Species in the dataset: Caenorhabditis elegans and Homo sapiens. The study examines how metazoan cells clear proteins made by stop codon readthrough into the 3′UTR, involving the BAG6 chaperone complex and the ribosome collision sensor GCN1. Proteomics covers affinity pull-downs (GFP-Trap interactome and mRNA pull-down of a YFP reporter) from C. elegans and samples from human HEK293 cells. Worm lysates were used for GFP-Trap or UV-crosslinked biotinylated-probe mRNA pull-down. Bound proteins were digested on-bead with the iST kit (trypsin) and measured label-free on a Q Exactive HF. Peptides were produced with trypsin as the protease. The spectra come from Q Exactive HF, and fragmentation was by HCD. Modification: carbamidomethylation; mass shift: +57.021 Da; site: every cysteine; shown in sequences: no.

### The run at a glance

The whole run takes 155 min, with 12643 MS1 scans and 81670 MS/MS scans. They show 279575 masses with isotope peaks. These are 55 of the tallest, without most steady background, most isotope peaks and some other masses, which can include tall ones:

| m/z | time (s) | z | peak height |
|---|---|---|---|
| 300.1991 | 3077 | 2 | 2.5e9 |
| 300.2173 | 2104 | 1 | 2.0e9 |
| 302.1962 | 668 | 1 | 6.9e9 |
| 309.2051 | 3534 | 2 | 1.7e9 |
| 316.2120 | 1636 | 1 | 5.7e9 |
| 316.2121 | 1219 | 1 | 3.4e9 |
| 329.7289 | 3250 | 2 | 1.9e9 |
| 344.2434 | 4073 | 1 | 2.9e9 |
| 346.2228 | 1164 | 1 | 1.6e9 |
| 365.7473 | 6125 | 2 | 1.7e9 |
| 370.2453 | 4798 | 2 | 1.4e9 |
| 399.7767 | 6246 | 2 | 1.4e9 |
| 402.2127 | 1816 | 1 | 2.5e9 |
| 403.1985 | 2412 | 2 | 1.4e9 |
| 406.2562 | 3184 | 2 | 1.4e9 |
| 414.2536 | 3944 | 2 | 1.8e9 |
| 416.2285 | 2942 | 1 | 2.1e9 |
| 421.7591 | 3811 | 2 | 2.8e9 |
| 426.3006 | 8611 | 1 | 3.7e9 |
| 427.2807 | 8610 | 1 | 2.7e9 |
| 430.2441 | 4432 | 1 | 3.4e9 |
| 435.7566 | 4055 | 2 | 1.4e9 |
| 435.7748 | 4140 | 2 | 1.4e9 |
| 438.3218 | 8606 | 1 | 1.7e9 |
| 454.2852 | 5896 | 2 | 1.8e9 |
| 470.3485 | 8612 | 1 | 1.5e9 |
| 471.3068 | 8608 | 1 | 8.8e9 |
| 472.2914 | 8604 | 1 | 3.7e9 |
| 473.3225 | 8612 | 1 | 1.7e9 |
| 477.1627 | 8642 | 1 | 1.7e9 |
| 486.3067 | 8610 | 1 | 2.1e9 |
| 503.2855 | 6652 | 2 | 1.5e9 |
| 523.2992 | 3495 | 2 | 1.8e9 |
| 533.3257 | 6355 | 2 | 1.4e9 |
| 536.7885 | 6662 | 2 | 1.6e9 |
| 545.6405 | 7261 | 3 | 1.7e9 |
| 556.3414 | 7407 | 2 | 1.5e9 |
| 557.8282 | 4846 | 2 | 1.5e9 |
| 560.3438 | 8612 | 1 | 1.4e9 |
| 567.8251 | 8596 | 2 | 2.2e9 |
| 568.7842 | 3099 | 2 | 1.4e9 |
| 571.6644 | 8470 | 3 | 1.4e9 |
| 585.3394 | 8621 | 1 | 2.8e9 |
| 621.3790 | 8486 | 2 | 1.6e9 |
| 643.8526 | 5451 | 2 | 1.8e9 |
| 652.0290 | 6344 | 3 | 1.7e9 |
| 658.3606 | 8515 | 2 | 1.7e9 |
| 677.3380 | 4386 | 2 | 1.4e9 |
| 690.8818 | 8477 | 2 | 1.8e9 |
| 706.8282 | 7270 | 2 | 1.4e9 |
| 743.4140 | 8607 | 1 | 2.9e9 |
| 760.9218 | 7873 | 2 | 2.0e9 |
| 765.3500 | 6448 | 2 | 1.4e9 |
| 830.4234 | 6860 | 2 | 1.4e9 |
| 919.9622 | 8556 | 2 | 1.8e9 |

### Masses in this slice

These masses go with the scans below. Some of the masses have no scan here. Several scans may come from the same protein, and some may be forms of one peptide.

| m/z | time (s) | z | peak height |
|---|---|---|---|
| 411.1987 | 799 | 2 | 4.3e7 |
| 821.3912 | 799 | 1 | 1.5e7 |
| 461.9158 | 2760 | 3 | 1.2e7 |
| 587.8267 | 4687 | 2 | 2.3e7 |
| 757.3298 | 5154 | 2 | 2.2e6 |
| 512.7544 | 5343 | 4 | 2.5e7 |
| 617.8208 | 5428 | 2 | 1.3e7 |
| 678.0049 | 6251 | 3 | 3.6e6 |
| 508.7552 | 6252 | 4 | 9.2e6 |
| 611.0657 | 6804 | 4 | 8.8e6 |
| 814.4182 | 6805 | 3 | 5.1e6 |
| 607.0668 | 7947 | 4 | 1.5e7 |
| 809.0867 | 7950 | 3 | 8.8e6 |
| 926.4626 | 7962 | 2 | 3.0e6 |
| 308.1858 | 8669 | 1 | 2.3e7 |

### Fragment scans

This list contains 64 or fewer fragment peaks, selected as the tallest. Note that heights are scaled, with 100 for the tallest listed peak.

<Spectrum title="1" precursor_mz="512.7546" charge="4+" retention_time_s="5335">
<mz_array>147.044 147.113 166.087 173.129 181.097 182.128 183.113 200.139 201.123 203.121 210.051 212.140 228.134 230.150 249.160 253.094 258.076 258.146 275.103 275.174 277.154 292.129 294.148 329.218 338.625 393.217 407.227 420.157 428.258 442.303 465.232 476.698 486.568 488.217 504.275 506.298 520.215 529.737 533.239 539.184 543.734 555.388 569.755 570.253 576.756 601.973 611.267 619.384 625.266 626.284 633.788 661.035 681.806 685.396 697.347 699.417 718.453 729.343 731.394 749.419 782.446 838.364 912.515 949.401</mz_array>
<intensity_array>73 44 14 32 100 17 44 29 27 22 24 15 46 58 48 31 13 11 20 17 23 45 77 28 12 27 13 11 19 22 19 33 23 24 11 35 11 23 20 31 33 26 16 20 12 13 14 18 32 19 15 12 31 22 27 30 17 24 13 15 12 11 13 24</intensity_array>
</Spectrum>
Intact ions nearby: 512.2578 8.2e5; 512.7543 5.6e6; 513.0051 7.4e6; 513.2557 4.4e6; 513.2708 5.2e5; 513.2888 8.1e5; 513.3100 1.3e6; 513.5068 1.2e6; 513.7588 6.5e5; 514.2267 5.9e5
Annotated peaks: {"147.113": "y1 +K", "294.148": "y2 +M[Oxidation]", "393.217": "y3 +V", "506.298": "y4 +L", "619.384": "y5 +L", "782.446": "y6 +Y", "729.343": "y12++", "486.568": "y12+++", "292.129": "b2 +YQ", "230.150": "y2-CH4SO", "329.218": "y3-CH4SO", "442.303": "y4-CH4SO", "555.388": "y5-CH4SO", "718.453": "y6-CH4SO", "697.347": "y12-CH4SO++", "275.103": "b2-NH3", "625.266": "b11-NH3++"}
Best candidate: YQVSIHDNGDHYLLVM[Oxidation]K
Est. probability: 0.99
Alternatives: none

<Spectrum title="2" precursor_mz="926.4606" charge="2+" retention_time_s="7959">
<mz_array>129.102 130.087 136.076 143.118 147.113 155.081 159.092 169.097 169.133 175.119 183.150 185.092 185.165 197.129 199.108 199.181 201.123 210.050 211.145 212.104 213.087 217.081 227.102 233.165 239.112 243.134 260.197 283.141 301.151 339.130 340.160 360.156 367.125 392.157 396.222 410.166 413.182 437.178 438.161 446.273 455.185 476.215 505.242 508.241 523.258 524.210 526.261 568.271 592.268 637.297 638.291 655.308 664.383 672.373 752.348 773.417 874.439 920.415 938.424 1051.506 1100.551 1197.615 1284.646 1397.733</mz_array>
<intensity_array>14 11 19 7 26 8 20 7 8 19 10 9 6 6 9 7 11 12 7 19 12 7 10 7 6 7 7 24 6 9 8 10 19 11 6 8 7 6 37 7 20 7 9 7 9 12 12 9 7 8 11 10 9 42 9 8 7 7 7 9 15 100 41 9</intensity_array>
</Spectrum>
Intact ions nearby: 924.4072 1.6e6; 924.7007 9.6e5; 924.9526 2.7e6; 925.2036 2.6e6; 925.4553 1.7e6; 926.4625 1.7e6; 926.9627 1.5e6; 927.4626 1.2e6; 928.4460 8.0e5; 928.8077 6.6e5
Annotated peaks: {"147.113": "y1 +K", "260.197": "y2 +I", "446.273": "y3 +W", "672.373": "y5 +PE", "773.417": "y6 +T", "1100.551": "y9 +PET", "1197.615": "y10 +P", "1284.646": "y11 +S", "1397.733": "y12 +L", "455.185": "b5", "568.271": "b6 +L", "655.308": "b7 +S", "752.348": "b8 +P", "129.102": "y1-H2O", "130.087": "y1-NH3", "367.125": "b4-NH3", "437.178": "b5-H2O", "438.161": "b5-NH3", "637.297": "b7-H2O", "155.081": "internal GP", "185.092": "internal SP", "199.108": "internal TP", "201.123": "internal LS", "212.104": "internal PN", "227.102": "internal PE", "283.141": "internal PNA", "340.160": "internal GPNA", "396.222": "internal PNAL", "413.182": "internal PEW", "159.092": "imm W"}
Best candidate: N[Deamidated]GPNALSPPETTPEWIK
Est. probability: 0.85
Alternatives: NGPN[Deamidated]ALSPPETTPEWIK (prob. 0.10)
Positional isomers that this scan does not fully resolve.

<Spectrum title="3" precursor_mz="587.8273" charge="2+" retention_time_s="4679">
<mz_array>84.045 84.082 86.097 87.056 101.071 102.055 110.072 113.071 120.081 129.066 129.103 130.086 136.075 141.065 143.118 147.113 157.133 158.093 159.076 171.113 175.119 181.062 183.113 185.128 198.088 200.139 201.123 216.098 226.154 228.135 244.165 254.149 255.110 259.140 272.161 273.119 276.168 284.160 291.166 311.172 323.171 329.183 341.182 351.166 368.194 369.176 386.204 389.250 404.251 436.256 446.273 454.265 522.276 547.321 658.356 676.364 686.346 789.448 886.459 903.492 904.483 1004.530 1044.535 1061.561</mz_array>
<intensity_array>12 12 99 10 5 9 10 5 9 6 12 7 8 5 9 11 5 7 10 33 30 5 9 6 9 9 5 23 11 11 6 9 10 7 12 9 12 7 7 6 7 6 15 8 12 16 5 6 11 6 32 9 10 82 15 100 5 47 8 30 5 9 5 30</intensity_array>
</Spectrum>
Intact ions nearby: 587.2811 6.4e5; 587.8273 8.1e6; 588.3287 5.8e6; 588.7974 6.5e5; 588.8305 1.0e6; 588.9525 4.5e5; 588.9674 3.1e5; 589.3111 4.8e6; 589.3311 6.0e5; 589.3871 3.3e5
Annotated peaks: {"175.119": "y1 +R", "276.168": "y2 +T", "389.250": "y3 +L", "446.273": "y4 +G", "547.321": "y5 +T", "676.364": "y6 +E", "789.448": "y7 +L", "903.492": "y8 +N", "1004.530": "y9 +T", "1061.561": "y10 +G", "171.113": "b2 +LG", "272.161": "b3 +T", "386.204": "b4 +N", "158.093": "y1-NH3", "259.140": "y2-NH3", "658.356": "y6-H2O", "886.459": "y8-NH3", "1044.535": "y10-NH3", "522.276": "y10-H2O++", "254.149": "b3-H2O", "368.194": "b4-H2O", "369.176": "b4-NH3", "143.118": "a2", "244.165": "a3", "141.065": "internal GT-H2O", "159.076": "internal GT", "198.088": "internal TN-H2O", "200.139": "internal NL-CO", "216.098": "internal TN", "228.135": "internal NL", "255.110": "internal GTN-H2O", "273.119": "internal GTN", "311.172": "internal TNL-H2O", "329.183": "internal TNL", "84.045": "imm E-H2O", "86.097": "imm L/I", "87.056": "imm N", "102.055": "imm E"}
Best candidate: LGTNLETGLTR
Est. probability: 0.99
Alternatives: none

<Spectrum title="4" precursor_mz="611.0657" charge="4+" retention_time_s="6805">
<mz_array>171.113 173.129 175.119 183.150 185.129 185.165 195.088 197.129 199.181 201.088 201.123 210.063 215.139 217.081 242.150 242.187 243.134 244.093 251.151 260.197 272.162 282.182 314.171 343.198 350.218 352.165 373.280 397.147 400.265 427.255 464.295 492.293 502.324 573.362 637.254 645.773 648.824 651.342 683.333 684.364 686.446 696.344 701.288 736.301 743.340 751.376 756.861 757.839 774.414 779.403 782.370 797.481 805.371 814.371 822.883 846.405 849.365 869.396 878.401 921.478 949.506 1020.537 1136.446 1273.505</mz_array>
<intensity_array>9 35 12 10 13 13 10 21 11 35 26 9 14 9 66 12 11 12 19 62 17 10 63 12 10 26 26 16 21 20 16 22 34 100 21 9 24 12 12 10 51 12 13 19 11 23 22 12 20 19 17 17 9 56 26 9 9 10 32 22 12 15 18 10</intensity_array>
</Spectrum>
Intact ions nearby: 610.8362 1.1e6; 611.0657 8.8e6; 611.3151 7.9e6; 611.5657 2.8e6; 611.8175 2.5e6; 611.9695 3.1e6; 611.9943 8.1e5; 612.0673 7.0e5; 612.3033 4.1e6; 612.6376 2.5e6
Annotated peaks: {"260.197": "y2 +IK", "373.280": "y3 +I", "502.324": "y4 +E", "573.362": "y5 +A", "686.446": "y6 +L", "696.344": "y18+++", "242.150": "b3 +AAV", "492.293": "b5 +IH", "751.376": "b8 +GSD", "648.824": "b12++", "756.861": "b14++ +SE", "814.371": "b15++ +D", "878.401": "b16++ +Q", "242.187": "y2-H2O", "797.481": "y7-NH3", "683.333": "b13-H2O++", "805.371": "b15-H2O++", "869.396": "b16-H2O++", "464.295": "a5", "171.113": "internal AV", "185.129": "internal LA", "195.088": "internal HG", "201.088": "internal AE", "215.139": "internal EI-CO", "217.081": "internal SE", "243.134": "internal EI", "244.093": "internal DQ", "251.151": "internal IH", "314.171": "internal LAE", "350.218": "internal VIH", "397.147": "internal HGSD", "427.255": "internal LAEI"}
Best candidate: AAVIHGSDLREM[Oxidation]SEDQLAEIIK
Est. probability: 0.99
Alternatives: none

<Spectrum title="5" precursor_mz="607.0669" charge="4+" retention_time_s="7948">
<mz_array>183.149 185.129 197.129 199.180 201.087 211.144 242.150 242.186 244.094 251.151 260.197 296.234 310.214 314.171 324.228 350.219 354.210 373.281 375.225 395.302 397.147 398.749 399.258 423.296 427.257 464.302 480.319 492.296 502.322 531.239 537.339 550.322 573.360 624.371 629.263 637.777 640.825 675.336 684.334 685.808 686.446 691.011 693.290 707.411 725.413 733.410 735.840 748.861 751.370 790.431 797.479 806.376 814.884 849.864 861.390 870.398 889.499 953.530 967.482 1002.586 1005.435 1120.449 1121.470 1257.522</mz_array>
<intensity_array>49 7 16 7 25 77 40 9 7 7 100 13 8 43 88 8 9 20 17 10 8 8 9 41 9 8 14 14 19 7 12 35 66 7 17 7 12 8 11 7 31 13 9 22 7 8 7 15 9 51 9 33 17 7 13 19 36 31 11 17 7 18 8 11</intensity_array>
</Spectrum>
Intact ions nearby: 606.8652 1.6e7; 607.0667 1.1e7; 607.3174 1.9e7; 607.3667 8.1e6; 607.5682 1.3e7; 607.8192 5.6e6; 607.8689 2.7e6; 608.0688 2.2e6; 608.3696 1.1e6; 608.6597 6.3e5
Against scan 4, the neutral mass is about 16.00 Da lighter. Recurring here: scan 4's b3, b5, b8, y2, y3, y4, y5 and y6. Moved by the same mass, divided by the ion's charge: scan 4's b12++ to 640.825, b14++ to 748.861, b15++ to 806.376, b16++ to 870.398, y18+++ to 691.011.
Annotated peaks: {"260.197": "y2 +IK", "373.281": "y3 +I", "502.322": "y4 +E", "573.360": "y5 +A", "686.446": "y6 +L", "967.482": "y17++", "691.011": "y18+++ +H", "242.150": "b3 +AAV", "492.296": "b5 +IH", "751.370": "b8 +GSD", "640.825": "b12++", "684.334": "b13++ +S", "748.861": "b14++ +E", "806.376": "b15++ +D", "870.398": "b16++ +Q", "242.186": "y2-H2O", "797.479": "y7-NH3", "398.749": "y7-H2O++", "675.336": "b13-H2O++", "314.171": "internal LAE", "350.219": "internal VIH", "397.147": "internal HGSD", "427.257": "internal LAEI"}
Best candidate: AAVIHGSDLREMSEDQLAEIIK
Est. probability: 0.99
Alternatives: none

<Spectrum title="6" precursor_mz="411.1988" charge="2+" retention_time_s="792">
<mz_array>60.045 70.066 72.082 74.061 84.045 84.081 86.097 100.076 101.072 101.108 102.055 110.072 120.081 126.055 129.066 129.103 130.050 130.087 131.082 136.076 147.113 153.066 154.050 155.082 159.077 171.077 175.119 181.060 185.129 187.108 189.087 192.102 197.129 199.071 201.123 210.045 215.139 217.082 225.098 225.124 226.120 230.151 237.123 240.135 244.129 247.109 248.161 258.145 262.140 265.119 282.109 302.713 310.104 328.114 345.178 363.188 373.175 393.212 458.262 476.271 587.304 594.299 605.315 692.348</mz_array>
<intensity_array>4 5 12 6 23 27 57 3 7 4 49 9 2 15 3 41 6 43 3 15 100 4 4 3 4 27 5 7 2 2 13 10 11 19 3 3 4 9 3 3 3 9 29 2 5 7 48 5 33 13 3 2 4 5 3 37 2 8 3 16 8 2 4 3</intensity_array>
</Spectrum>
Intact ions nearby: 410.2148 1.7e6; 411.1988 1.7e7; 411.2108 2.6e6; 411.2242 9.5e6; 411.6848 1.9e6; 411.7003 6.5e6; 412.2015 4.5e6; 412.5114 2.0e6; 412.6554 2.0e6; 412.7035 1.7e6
Annotated peaks: {"147.113": "y1 +K", "262.140": "y2 +D", "363.188": "y3 +T", "476.271": "y4 +L", "605.315": "y5 +E", "692.348": "y6 +S", "217.082": "b2 +ES", "129.103": "y1-H2O", "130.087": "y1-NH3", "244.129": "y2-H2O", "345.178": "y3-H2O", "458.262": "y4-H2O", "587.304": "y5-H2O", "199.071": "b2-H2O", "328.114": "b3-H2O", "102.055": "a1", "189.087": "a2", "197.129": "internal LT-H2O", "215.139": "internal LT", "60.045": "imm S", "74.061": "imm T", "84.045": "imm E-H2O", "84.081": "imm K-NH3", "86.097": "imm L/I", "101.108": "imm K"}
Best candidate: ESELTDK
Est. probability: 0.99
Alternatives: none

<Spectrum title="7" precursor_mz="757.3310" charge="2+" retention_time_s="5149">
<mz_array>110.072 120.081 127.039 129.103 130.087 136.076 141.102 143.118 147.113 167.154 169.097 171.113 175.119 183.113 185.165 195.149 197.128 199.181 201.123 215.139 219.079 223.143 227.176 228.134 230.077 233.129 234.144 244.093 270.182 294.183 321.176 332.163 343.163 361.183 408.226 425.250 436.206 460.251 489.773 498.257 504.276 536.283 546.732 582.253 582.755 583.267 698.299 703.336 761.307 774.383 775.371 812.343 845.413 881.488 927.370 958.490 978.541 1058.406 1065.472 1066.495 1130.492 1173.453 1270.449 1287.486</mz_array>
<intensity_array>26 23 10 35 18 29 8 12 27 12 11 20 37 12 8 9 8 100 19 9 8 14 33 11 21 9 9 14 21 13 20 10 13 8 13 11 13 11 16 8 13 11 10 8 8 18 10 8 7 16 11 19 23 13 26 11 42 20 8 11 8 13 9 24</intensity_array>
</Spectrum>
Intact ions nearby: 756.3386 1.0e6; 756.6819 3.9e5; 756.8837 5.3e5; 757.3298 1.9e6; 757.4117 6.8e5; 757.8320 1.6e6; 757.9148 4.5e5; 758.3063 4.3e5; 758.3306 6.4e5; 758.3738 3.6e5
Annotated peaks: {"147.113": "y1 +K", "234.144": "y2 +S", "321.176": "y3 +S", "436.206": "y4 +D", "583.267": "y5 +F", "698.299": "y6 +D", "812.343": "y7 +N", "927.370": "y8 +D", "1058.406": "y9 +M", "1173.453": "y10 +D", "1287.486": "y11 +N", "227.176": "b2 +LL", "129.103": "y1-H2O", "130.087": "y1-NH3", "1270.449": "y11-NH3", "199.181": "a2", "343.163": "internal LND", "120.081": "imm F"}
Best candidate: LLNDMDNDFDSSK
Est. probability: 0.99
Alternatives: none
Probable second peptide in the scan: ADRDESSPYAAM[Oxidation]LAAQDVADR (3+, m/z 756.68): y1 175.119, y3 361.183, y4 460.251, y6 703.336, b7 761.307, y8 845.413, y9 958.490

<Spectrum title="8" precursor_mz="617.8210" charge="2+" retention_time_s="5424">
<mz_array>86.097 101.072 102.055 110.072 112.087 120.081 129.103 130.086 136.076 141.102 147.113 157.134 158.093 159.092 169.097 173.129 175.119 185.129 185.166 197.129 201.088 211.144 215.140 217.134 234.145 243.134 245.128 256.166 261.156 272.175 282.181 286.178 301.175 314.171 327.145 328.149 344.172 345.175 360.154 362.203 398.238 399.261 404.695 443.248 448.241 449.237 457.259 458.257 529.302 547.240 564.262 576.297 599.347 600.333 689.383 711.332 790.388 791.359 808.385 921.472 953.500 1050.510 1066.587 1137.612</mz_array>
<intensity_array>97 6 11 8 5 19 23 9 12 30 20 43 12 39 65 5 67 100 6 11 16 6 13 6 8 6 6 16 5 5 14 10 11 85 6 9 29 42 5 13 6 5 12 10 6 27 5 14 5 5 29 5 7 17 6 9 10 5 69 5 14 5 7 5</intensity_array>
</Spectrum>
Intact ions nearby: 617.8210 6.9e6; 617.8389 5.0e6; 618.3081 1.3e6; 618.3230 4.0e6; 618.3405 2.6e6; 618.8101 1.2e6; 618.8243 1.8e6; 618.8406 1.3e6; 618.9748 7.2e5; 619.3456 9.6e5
Annotated peaks: {"147.113": "y1 +K", "261.156": "y2 +N", "362.203": "y3 +T", "449.237": "y4 +S", "564.262": "y5 +N[Deamidated]", "711.332": "y6 +F", "808.385": "y7 +P", "404.695": "y7++", "921.472": "y8 +I", "1050.510": "y9 +E", "185.129": "b2 +IA", "314.171": "b3 +E", "129.103": "y1-H2O", "130.086": "y1-NH3", "345.175": "y3-NH3", "547.240": "y5-NH3", "791.359": "y7-NH3", "157.134": "a2", "286.178": "a3", "201.088": "internal AE", "211.144": "internal IP", "215.140": "internal EI-CO", "217.134": "internal PF-CO", "243.134": "internal EI", "245.128": "internal PF", "360.154": "internal PFN[Deamidated]", "86.097": "imm L/I", "102.055": "imm E", "120.081": "imm F"}
Best candidate: IAEIPFN[Deamidated]STNK
Est. probability: 0.99
Alternatives: none

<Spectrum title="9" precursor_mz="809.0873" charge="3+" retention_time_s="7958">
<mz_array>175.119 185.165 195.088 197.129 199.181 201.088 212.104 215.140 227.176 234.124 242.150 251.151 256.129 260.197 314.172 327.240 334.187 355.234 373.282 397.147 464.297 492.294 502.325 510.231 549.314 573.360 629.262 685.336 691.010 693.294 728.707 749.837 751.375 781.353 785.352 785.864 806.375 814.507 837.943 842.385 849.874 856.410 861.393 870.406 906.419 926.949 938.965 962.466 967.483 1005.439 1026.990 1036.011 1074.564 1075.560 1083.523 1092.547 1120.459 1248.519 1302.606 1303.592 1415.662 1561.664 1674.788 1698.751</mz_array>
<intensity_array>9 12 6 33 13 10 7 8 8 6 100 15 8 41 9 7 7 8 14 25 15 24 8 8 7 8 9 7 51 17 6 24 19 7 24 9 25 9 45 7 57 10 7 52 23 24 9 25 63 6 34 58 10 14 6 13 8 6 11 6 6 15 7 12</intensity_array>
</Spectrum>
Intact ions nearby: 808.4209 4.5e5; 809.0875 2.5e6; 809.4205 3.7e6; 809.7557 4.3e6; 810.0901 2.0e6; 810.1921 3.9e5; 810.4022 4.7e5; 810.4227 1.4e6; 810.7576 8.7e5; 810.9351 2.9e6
The same neutral mass as scan 5, at another charge and at about the same time. The peaks in common include scan 5's b8, b15++, b16++, y2, y3, y4, y5 and y17++.
Annotated peaks: {"260.197": "y2 +IK", "373.282": "y3 +I", "502.325": "y4 +E", "573.360": "y5 +A", "814.507": "y7 +QL", "837.943": "y14++", "938.965": "y16++ +SD", "967.483": "y17++ +G", "1036.011": "y18++ +H", "1092.547": "y19++ +I", "728.707": "y19+++", "242.150": "b3 +AAV", "355.234": "b4 +I", "492.294": "b5 +H", "549.314": "b6 +G", "751.375": "b8 +SD", "806.375": "b15++", "870.406": "b16++ +Q", "926.949": "b17++ +L", "962.466": "b18++ +A", "1026.990": "b19++ +E", "1083.523": "b20++ +I", "861.393": "b16-H2O++", "327.240": "a4", "464.297": "a5", "195.088": "internal HG", "199.181": "internal II-CO", "201.088": "internal AE", "227.176": "internal II", "251.151": "internal IH", "314.172": "internal LAE", "397.147": "internal HGSD"}
Best candidate: AAVIHGSDLREMSEDQLAEIIK
Est. probability: 0.99
Alternatives: none

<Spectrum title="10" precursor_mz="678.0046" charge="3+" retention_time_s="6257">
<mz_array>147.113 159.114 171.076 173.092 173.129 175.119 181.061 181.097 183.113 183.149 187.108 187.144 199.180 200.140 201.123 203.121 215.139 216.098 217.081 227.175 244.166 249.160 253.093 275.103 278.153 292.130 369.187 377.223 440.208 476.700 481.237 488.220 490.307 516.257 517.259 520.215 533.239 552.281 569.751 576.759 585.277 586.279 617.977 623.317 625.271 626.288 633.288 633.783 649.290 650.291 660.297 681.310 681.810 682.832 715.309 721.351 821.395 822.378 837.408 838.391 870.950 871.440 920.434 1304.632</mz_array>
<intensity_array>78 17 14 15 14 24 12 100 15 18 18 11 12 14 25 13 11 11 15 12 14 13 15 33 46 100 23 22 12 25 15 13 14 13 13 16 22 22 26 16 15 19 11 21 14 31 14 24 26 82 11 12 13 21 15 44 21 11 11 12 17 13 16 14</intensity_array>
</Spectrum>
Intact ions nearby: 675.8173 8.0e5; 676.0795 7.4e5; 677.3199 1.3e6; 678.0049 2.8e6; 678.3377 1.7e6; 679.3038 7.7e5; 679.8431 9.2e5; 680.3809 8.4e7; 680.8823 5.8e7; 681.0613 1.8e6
Compared with scan 1, this peptide measures about 16.00 Da lighter. Shared peaks include that scan's b2 and y1. Shifted by that mass, divided by the ion's charge: that scan's y2 to 278.153, y3 to 377.223, y4 to 490.307, y12++ to 721.351.
Annotated peaks: {"147.113": "y1 +K", "278.153": "y2 +M", "377.223": "y3 +V", "490.307": "y4 +L", "1304.632": "y11", "721.351": "y12++ +H", "870.950": "y15++ +VSI", "292.130": "b2 +YQ", "633.783": "b11++", "715.309": "b12++ +Y", "275.103": "b2-NH3", "625.271": "b11-NH3++"}
Best candidate: YQVSIHDNGDHYLLVMK
Est. probability: 0.99
Alternatives: none

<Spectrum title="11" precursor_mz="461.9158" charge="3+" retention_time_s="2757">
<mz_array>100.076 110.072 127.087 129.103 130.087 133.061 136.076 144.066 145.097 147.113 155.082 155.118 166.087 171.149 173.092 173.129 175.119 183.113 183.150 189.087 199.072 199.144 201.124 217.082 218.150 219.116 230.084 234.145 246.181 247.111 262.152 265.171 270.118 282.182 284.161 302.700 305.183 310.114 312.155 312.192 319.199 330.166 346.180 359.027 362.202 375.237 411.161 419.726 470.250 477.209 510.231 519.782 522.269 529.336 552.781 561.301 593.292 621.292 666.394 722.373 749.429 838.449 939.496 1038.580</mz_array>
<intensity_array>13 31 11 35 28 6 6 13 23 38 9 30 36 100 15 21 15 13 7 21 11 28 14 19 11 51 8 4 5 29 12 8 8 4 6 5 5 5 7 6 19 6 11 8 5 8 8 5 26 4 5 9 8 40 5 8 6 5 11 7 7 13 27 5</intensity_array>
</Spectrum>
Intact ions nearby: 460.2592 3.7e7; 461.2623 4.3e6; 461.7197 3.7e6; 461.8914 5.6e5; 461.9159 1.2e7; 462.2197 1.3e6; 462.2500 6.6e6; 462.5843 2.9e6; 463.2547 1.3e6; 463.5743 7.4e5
Annotated peaks: {"147.113": "y1 +K", "218.150": "y2 +A", "319.199": "y3 +T", "529.336": "y5 +PI", "265.171": "y5++", "666.394": "y6 +H", "838.449": "y8 +GD", "419.726": "y8++", "939.496": "y9 +T", "470.250": "y9++", "519.782": "y10++ +V", "593.292": "y11++ +M[Oxidation]", "199.144": "b2 +VV", "346.180": "b3 +M[Oxidation]", "129.103": "y1-H2O", "130.087": "y1-NH3", "201.124": "y2-NH3", "561.301": "y11-CH4SO++", "282.182": "b3-CH4SO", "171.149": "a2", "145.097": "internal TA-CO", "155.082": "internal TA-H2O", "173.092": "internal TA", "219.116": "internal VM[Oxidation]-CO", "247.111": "internal VM[Oxidation]", "310.114": "internal GDH", "312.192": "internal PIT", "411.161": "internal TGDH", "110.072": "imm H"}
Best candidate: VVM[Oxidation]VTGDHPITAK
Est. probability: 0.99
Alternatives: none

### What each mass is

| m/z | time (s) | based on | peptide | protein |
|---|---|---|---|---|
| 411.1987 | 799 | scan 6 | ESELTDK | eat-6 |
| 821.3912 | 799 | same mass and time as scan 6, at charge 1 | ESELTDK | eat-6 |
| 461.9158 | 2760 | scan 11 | VVM[Oxidation]VTGDHPITAK | eat-6 |
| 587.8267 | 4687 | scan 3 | LGTNLETGLTR | eat-6 |
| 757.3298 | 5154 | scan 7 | LLNDMDNDFDSSK | nbet-1 |
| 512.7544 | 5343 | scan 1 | YQVSIHDNGDHYLLVM[Oxidation]K | eat-6 |
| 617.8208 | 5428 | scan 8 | IAEIPFN[Deamidated]STNK | eat-6 |
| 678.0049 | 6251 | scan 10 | YQVSIHDNGDHYLLVMK | eat-6 |
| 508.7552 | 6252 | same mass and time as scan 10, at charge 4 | YQVSIHDNGDHYLLVMK | eat-6 |
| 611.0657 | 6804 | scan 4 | AAVIHGSDLREM[Oxidation]SEDQLAEIIK | eat-6 |
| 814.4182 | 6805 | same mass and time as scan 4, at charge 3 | AAVIHGSDLREM[Oxidation]SEDQLAEIIK | eat-6 |
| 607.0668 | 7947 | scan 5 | AAVIHGSDLREMSEDQLAEIIK | eat-6 |
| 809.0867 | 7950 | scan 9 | AAVIHGSDLREMSEDQLAEIIK | eat-6 |
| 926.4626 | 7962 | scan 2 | N[Deamidated]GPNALSPPETTPEWIK (site uncertain) | eat-6 |
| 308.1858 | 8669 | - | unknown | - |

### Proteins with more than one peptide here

- Scans 1, 2, 3, 4, 5, 6, 8, 9, 10 and 11: 7 peptides of Sodium/potassium-transporting ATPase subunit alpha (eat-6, P90735). These scans cover residues 33-43, 53-69, 454-481, 500-506, 586-598 and 635-656 of its 996 residues.